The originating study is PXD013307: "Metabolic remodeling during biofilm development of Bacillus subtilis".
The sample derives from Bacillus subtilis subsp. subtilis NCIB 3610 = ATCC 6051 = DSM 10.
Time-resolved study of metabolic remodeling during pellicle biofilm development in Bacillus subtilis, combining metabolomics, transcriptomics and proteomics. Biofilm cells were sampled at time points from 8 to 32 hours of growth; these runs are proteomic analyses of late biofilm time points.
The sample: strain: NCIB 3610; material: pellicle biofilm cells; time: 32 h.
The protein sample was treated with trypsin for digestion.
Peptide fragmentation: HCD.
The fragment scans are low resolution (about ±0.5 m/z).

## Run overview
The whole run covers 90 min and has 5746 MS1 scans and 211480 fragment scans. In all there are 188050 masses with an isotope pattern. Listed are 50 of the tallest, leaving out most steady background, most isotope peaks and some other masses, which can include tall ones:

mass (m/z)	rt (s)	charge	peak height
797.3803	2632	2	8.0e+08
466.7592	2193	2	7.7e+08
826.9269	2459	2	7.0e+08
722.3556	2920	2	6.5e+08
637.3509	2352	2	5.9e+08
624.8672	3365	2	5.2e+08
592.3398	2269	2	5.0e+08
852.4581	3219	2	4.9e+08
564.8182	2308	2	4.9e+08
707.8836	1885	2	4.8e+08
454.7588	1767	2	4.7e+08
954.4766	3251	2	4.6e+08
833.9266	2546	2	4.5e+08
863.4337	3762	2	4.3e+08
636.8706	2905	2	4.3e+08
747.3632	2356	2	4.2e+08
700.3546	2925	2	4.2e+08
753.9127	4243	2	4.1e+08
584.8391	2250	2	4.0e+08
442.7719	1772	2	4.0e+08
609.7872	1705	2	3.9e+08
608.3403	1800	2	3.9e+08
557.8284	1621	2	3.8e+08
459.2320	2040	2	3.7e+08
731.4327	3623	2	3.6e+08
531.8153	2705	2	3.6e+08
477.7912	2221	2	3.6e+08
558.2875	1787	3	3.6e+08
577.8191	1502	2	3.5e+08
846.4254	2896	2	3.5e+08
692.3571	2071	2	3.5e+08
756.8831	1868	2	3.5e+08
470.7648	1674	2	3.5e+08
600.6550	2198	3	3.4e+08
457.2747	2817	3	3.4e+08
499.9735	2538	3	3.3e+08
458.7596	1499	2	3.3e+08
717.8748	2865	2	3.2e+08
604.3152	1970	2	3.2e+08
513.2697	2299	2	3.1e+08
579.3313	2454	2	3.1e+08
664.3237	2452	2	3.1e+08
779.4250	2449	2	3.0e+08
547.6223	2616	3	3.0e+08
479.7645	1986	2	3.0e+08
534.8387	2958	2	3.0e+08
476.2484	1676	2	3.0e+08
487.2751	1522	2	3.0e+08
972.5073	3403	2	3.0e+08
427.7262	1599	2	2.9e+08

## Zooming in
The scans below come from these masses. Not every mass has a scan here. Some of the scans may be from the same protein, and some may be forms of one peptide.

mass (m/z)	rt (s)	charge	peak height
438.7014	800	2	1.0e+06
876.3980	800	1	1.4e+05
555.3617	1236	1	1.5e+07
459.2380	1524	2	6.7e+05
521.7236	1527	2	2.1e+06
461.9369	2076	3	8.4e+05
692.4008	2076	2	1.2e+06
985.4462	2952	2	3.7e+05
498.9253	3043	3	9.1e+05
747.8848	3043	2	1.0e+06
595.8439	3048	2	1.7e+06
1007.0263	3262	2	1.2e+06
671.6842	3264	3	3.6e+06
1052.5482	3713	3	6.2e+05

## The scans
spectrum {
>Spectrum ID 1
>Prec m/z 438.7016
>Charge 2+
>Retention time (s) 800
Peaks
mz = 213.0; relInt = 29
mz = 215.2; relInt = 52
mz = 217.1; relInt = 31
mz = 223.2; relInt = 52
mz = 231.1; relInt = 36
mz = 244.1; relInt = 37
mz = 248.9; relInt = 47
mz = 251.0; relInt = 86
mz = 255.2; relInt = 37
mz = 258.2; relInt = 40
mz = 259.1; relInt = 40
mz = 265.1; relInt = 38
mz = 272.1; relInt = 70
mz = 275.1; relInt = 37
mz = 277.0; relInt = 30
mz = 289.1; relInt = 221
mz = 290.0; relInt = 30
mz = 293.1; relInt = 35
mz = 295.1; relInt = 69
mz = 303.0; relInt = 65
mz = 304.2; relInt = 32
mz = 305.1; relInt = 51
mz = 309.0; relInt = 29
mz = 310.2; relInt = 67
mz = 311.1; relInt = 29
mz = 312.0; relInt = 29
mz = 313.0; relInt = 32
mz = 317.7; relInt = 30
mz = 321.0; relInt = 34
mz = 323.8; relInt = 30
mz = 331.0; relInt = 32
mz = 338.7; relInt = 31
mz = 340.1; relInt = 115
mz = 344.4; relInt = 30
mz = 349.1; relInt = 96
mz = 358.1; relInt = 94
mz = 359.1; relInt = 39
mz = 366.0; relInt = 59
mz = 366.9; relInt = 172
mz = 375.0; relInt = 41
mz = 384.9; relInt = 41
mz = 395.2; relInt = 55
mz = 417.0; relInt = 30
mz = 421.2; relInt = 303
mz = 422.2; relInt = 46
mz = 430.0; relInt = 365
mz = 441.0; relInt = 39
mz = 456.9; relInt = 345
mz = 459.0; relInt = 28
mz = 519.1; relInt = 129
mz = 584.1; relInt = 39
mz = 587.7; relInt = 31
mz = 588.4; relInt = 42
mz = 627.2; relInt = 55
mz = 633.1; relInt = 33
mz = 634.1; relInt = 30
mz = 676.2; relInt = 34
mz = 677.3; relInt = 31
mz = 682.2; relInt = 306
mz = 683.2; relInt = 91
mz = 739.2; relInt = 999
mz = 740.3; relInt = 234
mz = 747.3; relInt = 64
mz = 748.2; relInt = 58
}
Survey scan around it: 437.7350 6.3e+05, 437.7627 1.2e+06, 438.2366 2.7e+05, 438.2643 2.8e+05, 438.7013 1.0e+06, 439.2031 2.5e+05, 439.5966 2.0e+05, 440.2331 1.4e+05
Likeliest peptide: HGYTENR - near certain
Protein: Putative disulfide oxidoreductase YuzD (yuzD, O32118)
Identified fragments:
y4-H2O^2	251.0
y2-NH3	272.1
y2	289.1
b3-H2O	340.1
b3	358.1
precursor-H2O^2	430.0
b4	459.0
y4	519.1
y5	682.2
y5 13C	683.2
y6	739.2
y6 13C	740.3

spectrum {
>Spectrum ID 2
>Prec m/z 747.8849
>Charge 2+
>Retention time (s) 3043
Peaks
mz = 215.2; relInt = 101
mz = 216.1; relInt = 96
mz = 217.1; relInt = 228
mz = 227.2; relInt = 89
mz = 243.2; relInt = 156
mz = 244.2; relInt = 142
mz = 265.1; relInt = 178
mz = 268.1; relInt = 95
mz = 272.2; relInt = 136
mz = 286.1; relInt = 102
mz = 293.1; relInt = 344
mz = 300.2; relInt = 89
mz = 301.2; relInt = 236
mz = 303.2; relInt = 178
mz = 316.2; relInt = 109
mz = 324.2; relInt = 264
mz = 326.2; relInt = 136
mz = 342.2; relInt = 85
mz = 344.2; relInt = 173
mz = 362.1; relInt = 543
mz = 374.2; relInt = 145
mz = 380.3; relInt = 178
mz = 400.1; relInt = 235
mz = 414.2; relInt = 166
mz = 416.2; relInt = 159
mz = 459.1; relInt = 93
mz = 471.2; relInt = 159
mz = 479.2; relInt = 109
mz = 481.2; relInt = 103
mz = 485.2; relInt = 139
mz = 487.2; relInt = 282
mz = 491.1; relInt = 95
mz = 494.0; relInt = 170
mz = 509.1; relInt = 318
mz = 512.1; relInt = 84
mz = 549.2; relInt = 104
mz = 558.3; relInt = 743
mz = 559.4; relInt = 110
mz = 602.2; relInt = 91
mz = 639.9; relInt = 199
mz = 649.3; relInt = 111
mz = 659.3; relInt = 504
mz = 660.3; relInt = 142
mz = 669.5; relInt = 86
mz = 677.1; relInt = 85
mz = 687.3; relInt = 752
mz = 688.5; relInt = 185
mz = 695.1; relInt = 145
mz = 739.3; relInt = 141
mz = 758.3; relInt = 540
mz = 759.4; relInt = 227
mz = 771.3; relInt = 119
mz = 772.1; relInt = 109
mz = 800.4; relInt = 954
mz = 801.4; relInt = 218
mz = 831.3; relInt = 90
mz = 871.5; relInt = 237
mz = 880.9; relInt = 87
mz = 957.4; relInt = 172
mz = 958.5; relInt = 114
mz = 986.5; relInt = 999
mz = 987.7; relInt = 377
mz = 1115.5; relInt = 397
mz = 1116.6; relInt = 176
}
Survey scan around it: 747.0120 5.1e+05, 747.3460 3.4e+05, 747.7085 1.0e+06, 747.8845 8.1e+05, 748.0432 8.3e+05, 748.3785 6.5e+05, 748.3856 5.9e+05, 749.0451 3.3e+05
Likeliest peptide: DTYEWLEAALKR - near certain
Protein: Putative disulfide oxidoreductase YuzD (yuzD, O32118)
Identified fragments:
b2	217.1
y2-NH3	286.1
y2	303.2
y6^2	344.2
b3-H2O	362.1
y3	416.2
a4	481.2
y4	487.2
b4-H2O	491.1
y8^2	494.0
b4	509.1
y5	558.3
y5 13C	559.4
y10^2	639.9
b5-H2O	677.1
y6	687.3
y6 13C	688.5
b5	695.1
y7	800.4
y7 13C	801.4
y8	986.5
y8 13C	987.7
y9	1115.5
y9 13C	1116.6

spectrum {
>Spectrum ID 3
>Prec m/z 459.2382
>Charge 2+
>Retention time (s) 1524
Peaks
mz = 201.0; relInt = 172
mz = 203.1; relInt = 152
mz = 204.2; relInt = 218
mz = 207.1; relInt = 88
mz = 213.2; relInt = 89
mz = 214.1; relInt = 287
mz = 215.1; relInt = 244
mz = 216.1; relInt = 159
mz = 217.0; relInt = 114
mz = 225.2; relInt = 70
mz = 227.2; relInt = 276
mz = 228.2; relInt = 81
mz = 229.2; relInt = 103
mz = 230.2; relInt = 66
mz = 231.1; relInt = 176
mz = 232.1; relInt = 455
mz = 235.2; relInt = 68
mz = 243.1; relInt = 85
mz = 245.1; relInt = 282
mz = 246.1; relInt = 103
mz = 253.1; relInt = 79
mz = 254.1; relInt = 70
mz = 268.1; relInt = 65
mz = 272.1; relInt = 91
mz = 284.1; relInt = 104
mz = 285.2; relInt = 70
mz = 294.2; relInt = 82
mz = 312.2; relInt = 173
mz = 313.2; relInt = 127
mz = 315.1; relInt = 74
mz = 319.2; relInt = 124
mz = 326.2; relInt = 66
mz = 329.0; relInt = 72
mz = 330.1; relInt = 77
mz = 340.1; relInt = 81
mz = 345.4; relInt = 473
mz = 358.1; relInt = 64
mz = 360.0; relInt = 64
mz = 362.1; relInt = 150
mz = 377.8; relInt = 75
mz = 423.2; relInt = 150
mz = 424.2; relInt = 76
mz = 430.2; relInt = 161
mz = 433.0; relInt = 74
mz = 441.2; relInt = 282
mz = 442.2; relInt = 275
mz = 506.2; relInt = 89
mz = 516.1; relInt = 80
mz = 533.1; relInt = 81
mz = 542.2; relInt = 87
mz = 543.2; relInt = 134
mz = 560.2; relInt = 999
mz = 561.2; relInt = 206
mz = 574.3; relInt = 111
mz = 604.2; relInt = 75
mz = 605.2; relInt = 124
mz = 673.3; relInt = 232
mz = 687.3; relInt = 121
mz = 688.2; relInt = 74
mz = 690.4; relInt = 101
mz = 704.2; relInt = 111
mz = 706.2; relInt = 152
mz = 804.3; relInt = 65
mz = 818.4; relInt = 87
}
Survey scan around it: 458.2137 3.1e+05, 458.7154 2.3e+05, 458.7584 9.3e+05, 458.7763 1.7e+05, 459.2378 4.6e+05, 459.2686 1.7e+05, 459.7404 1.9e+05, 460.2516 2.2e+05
Likeliest peptide: EDITNIGR - very likely
Protein: ATP-dependent RNA helicase DbpA (dbpA, P42305)
Identified fragments:
y2-H2O	214.1
y2	232.1
b2	245.1
a3	330.1
b3-H2O	340.1
y3	345.4
b3	358.1
y5	560.2
y5 13C	561.2
y6	673.3

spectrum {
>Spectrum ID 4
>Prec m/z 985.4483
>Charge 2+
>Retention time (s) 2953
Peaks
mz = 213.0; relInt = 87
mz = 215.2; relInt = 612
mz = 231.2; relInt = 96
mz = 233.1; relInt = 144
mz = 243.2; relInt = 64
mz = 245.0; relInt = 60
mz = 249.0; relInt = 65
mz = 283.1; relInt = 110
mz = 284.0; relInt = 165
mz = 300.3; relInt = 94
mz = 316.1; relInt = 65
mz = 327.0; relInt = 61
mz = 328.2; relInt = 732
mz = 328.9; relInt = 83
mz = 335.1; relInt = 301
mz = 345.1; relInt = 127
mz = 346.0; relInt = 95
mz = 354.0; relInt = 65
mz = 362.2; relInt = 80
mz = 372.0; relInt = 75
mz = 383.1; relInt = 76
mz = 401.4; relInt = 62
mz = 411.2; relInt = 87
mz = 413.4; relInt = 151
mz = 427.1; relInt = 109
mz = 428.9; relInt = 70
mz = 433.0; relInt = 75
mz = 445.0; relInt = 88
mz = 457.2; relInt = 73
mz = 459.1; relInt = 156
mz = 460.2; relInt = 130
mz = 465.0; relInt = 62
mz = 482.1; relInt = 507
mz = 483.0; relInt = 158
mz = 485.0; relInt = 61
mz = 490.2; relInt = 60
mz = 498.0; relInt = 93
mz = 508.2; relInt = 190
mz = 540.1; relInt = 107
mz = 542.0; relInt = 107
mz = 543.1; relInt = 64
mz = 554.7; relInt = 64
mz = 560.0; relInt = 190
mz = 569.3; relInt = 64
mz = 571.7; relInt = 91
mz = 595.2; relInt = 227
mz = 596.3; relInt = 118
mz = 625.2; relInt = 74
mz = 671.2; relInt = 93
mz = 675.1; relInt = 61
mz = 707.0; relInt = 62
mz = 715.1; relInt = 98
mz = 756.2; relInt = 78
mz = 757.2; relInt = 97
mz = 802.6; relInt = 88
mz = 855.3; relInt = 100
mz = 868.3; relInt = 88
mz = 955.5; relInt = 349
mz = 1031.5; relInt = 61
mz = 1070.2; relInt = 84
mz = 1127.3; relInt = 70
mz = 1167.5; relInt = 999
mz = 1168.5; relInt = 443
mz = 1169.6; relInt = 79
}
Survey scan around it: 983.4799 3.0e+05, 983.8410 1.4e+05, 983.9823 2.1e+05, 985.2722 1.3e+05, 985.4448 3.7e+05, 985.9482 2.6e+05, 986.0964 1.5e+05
Likeliest peptide: DVLMTENPDSC(cam)IIFC(cam)R - near certain
Protein: ATP-dependent RNA helicase DbpA (dbpA, P42305)
Identified fragments:
b2	215.2
a3	300.3
b3	328.2
y2	335.1
b4	459.1
y3-NH3	465.0
y3	482.1
y3 13C	483.0
b5-H2O	542.0
b5	560.0
y4	595.2
y4 13C	596.3
b6-H2O	671.2
y12^2	756.2
y6	868.3
y7	955.5
y8	1070.2
y9	1167.5
y9 13C	1168.5

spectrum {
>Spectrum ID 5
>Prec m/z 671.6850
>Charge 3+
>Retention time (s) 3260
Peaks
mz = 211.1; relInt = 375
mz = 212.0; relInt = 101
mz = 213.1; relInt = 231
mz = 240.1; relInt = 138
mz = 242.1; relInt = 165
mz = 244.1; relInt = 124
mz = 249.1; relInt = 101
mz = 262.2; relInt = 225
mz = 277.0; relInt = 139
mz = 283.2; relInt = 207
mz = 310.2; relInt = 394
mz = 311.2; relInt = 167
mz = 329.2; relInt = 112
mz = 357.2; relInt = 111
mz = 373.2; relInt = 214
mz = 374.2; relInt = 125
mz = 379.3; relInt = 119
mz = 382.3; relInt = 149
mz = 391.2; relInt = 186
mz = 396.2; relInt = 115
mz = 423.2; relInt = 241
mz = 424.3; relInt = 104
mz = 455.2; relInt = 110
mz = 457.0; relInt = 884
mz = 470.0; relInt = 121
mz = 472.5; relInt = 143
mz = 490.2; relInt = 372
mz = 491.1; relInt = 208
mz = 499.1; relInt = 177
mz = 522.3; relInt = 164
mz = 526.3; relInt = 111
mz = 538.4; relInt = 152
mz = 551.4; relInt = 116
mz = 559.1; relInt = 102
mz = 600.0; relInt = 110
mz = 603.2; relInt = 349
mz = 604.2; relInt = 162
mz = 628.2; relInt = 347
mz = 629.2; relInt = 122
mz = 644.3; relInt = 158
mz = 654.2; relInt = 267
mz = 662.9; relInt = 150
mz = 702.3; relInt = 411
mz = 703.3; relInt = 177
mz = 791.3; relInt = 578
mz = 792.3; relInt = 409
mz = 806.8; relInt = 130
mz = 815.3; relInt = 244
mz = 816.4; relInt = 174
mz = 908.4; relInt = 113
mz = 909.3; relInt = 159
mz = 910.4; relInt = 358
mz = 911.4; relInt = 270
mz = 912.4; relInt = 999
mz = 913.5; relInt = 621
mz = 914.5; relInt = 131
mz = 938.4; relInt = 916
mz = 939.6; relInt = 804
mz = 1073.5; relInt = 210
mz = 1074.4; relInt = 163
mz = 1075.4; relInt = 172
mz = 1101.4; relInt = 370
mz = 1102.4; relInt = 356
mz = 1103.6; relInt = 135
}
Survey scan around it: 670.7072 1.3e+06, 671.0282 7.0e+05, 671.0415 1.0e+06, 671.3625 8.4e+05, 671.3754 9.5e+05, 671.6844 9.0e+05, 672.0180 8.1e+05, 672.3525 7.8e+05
Likeliest peptide: IRNDEYFYPLVLVEDK - near certain
Protein: Putative disulfide oxidoreductase YuzD (yuzD, O32118)
Identified fragments:
a2	242.1
y2	262.2
y3	391.2
b6^2	396.2
y8^2	457.0
y4	490.2
b4	499.1
y9^2	538.4
b8^2	551.4
b9^2	600.0
y5	603.2
y5 13C	604.2
b5	628.2
b5 13C	629.2
y6	702.3
y6 13C	703.3
b6	791.3
y7 or y13^2	815.3
a7	910.4
y8	912.4
y8 13C	913.5
b7	938.4
y9	1075.4
b8	1101.4

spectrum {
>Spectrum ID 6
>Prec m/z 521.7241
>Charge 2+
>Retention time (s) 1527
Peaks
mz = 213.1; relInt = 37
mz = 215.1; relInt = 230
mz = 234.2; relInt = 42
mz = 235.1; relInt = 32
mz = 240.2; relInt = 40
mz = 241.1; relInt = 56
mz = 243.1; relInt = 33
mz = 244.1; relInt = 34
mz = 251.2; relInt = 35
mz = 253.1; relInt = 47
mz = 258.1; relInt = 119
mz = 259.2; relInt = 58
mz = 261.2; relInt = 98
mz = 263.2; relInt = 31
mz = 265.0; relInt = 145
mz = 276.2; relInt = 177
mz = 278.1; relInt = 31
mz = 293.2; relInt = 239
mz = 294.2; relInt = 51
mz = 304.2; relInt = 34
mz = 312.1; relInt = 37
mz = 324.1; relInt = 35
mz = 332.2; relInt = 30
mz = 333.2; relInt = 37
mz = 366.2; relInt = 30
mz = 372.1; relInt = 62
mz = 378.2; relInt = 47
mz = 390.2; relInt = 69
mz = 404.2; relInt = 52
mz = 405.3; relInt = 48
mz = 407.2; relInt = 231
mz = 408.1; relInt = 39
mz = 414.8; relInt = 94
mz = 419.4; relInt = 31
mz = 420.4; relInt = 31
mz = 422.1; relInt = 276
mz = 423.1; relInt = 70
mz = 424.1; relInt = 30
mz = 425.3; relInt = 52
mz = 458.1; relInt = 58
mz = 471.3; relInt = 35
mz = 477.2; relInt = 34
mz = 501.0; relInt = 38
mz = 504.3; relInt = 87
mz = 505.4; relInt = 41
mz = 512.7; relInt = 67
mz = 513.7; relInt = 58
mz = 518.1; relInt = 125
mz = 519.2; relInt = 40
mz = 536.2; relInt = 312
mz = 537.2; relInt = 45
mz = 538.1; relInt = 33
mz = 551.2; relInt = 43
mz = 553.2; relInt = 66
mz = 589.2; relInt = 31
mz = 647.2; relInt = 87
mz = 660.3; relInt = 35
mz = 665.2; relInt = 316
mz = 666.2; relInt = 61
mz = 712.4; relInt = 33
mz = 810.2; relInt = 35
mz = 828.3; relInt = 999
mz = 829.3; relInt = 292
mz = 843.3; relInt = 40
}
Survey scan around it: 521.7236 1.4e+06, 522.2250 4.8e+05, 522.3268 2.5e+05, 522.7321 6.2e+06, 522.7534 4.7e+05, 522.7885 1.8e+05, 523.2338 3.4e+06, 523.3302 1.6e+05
Likeliest peptide: DVYEEMEK - near certain
Protein: Putative disulfide oxidoreductase YuzD (yuzD, O32118)
Identified fragments:
b2	215.1
y2-H2O	258.1
y2	276.2
b3	378.2
y3-NH3	390.2
y3	407.2
y3 13C	408.1
y6^2	414.8
y4-H2O	518.1
y4	536.2
y4 13C	537.2
y5-H2O	647.2
y5	665.2
y5 13C	666.2
y6	828.3
y6 13C	829.3

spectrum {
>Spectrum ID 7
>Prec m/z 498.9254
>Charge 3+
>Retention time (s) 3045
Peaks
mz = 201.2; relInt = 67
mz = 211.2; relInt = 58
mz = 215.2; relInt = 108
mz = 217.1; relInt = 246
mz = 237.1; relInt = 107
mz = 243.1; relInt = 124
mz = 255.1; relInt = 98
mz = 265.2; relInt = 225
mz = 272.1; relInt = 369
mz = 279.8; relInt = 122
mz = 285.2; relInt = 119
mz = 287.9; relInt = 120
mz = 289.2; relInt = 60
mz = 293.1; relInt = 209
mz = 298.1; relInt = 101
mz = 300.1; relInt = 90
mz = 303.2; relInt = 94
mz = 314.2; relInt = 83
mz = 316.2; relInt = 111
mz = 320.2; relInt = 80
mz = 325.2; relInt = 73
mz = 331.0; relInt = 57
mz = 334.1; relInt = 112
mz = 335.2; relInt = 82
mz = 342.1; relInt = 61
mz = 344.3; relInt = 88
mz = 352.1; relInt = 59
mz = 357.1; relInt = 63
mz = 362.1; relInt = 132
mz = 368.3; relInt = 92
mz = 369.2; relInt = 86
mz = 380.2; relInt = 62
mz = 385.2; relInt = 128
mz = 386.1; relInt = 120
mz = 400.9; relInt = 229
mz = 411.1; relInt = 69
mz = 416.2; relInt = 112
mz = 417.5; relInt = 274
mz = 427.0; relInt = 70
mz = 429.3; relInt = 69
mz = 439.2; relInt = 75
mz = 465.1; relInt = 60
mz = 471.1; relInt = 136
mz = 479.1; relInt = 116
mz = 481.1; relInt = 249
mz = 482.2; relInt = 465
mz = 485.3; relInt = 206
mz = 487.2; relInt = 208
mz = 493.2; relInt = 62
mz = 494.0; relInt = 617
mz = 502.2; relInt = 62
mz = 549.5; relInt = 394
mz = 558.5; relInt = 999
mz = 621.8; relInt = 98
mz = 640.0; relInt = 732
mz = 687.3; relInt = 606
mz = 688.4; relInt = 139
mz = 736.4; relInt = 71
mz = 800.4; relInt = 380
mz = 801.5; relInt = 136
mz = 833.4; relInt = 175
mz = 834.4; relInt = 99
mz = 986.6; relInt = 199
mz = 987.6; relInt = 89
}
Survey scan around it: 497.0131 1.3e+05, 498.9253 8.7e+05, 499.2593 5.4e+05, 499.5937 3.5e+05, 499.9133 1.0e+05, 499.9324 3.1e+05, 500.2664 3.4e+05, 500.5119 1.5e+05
Same neutral mass as scan 2, at another charge and at about the same time. Recurring here: scan 2's y3, y4, y6, y6^2, y7, y8, y8^2 and y10^2.
Likeliest peptide: DTYEWLEAALKR - near certain
Protein: Putative disulfide oxidoreductase YuzD (yuzD, O32118)
Identified fragments:
b2	217.1
y5^2	279.8
y2-H2O	285.2
y2	303.2
y6^2	344.3
a3	352.1
b3-H2O	362.1
b3	380.2
y7^2	400.9
y3	416.2
y10^3	427.0
a4	481.1
y4	487.2
y8^2	494.0
y9-H2O^2	549.5
y9^2 or y5	558.5
y10^2	640.0
y6	687.3
y6 13C	688.4
y7	800.4
y7 13C	801.5
y8	986.6
y8 13C	987.6

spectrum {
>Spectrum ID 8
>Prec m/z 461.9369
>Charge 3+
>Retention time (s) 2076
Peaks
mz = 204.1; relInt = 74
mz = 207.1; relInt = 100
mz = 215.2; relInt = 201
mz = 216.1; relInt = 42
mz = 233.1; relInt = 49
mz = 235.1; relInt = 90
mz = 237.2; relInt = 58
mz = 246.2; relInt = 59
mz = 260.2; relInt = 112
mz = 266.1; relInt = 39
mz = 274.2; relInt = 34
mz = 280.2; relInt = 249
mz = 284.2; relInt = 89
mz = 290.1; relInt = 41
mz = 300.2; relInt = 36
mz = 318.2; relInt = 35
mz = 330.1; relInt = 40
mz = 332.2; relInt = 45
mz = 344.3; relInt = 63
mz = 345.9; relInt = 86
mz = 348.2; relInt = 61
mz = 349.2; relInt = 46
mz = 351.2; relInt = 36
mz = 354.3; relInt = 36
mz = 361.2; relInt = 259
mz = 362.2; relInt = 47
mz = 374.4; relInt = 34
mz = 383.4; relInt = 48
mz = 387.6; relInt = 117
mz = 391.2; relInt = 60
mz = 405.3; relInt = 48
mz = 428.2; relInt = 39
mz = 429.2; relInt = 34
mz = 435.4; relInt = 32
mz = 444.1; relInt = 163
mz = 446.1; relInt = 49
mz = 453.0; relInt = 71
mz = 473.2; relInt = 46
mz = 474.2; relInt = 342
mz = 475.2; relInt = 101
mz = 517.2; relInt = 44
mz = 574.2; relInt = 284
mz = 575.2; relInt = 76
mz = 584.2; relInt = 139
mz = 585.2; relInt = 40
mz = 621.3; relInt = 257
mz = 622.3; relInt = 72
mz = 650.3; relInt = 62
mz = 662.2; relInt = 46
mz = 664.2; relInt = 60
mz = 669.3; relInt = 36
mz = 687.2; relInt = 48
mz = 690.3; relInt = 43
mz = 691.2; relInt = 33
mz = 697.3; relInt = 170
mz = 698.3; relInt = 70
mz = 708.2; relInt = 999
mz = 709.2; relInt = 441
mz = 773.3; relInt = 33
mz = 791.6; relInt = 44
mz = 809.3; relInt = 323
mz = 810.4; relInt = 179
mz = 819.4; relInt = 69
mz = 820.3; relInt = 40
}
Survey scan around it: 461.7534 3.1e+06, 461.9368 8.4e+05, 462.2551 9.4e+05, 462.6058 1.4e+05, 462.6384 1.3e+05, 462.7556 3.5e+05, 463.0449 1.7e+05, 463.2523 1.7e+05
Likeliest peptide: KGELVGLIGANGAGK - near certain
Protein: Uncharacterized ABC transporter ATP-binding protein YthP (ythP, O34977)
Identified fragments:
y2	204.1
y4	332.2
y5	446.1
y6	517.2
y7	574.2
y7 13C	575.2
b6	584.2
b6 13C	585.2
y8	687.2
b7	697.3
b7 13C	698.3

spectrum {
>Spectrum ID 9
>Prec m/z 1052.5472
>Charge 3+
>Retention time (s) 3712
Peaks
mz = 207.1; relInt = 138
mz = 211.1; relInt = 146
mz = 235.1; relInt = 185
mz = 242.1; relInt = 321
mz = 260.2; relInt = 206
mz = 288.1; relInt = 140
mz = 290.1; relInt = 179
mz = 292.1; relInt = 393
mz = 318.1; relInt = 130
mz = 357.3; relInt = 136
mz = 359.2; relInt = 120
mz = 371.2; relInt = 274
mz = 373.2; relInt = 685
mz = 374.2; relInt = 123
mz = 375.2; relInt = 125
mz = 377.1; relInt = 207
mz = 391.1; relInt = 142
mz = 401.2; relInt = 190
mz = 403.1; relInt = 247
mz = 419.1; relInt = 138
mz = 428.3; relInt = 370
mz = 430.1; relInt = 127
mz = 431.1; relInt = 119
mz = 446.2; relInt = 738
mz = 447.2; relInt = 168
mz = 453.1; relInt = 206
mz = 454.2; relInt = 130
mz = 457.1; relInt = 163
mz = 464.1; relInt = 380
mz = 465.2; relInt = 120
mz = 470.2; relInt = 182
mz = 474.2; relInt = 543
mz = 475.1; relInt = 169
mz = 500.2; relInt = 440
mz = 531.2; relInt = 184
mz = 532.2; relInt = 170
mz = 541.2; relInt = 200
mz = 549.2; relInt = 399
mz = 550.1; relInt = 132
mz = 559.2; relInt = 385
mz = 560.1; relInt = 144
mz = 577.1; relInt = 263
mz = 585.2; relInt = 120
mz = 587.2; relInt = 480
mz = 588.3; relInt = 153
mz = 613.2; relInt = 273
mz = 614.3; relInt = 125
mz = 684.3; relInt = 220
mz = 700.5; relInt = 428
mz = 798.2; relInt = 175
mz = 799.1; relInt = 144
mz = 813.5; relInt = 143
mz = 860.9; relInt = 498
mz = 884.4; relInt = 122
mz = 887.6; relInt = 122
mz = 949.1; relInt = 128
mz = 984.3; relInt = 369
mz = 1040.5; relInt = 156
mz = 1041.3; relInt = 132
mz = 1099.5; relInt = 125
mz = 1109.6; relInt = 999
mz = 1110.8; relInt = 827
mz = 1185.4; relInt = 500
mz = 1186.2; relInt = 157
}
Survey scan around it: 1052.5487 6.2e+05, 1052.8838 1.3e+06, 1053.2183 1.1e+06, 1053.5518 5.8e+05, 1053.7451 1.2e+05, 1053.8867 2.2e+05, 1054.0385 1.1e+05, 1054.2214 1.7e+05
Likeliest peptide: TASFGIPLC(cam)ELANWDENKPQALILTPTR - near certain
Protein: ATP-dependent RNA helicase DbpA (dbpA, P42305)
Identified fragments:
b3-H2O	242.1
b3	260.2
y3	373.2
y3 13C	374.2
b5	464.1
b5 13C	465.2
y4	474.2
y4 13C	475.1
a6	549.2
b6-H2O	559.2
b6-H2O 13C	560.1
b6	577.1
y5	587.2
y5 13C	588.3
y6	700.5
y7	813.5
y8	884.4
y17^2	984.3
y18^2	1040.5
y10	1109.6
y20^2	1185.4

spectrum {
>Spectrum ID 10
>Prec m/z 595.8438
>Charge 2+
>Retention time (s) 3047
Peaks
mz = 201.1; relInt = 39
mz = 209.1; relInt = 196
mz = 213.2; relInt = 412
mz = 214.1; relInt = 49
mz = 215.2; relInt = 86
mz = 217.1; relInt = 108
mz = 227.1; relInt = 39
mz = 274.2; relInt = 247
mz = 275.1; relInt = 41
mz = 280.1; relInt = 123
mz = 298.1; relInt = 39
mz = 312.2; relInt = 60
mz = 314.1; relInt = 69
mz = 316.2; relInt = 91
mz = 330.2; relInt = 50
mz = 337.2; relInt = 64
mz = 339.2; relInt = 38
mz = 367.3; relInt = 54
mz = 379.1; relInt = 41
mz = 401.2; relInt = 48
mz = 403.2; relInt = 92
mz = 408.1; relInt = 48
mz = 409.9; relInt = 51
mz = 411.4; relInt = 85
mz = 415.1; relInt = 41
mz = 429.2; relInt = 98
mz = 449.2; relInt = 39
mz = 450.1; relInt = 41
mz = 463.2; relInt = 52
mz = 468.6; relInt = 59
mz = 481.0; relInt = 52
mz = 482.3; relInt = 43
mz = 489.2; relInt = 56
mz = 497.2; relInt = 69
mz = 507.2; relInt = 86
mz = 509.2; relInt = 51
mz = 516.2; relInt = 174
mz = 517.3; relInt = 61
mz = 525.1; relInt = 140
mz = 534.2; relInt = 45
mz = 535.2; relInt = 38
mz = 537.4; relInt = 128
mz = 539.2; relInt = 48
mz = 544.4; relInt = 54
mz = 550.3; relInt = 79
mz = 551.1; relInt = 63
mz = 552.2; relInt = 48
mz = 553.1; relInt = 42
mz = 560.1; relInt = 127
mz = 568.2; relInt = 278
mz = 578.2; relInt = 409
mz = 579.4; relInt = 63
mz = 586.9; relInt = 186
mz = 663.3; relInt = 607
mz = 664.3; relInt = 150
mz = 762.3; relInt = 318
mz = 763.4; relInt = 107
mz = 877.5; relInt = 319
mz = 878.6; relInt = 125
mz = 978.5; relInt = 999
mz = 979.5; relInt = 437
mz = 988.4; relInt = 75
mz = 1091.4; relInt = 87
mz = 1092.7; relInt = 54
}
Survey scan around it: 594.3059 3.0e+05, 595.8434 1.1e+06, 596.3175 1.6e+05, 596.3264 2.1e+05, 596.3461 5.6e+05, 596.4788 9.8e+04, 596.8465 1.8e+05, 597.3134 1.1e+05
Likeliest peptide: VLTDVFLEVR - near certain
Protein: Uncharacterized ABC transporter ATP-binding protein YthP (ythP, O34977)
Identified fragments:
b2	213.2
y2	274.2
b3	314.1
a4	401.2
y3	403.2
b4	429.2
y4	516.2
y4 13C	517.3
y9-H2O^2	537.4
precursor-H2O^2	586.9
y5	663.3
y5 13C	664.3
y6	762.3
y6 13C	763.4
y7	877.5
y7 13C	878.6
y8	978.5
y8 13C	979.5

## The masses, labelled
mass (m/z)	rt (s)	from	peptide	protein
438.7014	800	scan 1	HGYTENR	yuzD
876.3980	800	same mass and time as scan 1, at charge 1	HGYTENR	yuzD
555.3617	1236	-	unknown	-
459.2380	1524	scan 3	EDITNIGR	dbpA
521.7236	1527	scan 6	DVYEEMEK	yuzD
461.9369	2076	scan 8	KGELVGLIGANGAGK	ythP
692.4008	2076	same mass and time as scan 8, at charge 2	KGELVGLIGANGAGK	ythP
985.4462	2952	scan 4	DVLMTENPDSC(cam)IIFC(cam)R	dbpA
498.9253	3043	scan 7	DTYEWLEAALKR	yuzD
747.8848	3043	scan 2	DTYEWLEAALKR	yuzD
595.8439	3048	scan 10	VLTDVFLEVR	ythP
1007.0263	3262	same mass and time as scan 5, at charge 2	IRNDEYFYPLVLVEDK	yuzD
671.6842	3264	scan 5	IRNDEYFYPLVLVEDK	yuzD
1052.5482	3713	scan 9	TASFGIPLC(cam)ELANWDENKPQALILTPTR	dbpA

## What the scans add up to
- Scans 1, 2, 5, 6 and 7: 4 peptides of Putative disulfide oxidoreductase YuzD (yuzD, O32118). These scans cover residues 27-38, 68-83 and 94-108 of its 108 residues.
- Scans 3, 4 and 9: 3 peptides of ATP-dependent RNA helicase DbpA (dbpA, P42305). These scans cover residues 53-80, 88-95 and 233-248 of its 479 residues.
- Scans 8 and 10: 2 peptides of Uncharacterized ABC transporter ATP-binding protein YthP (ythP, O34977). These scans cover residues 20-44 of its 236 residues.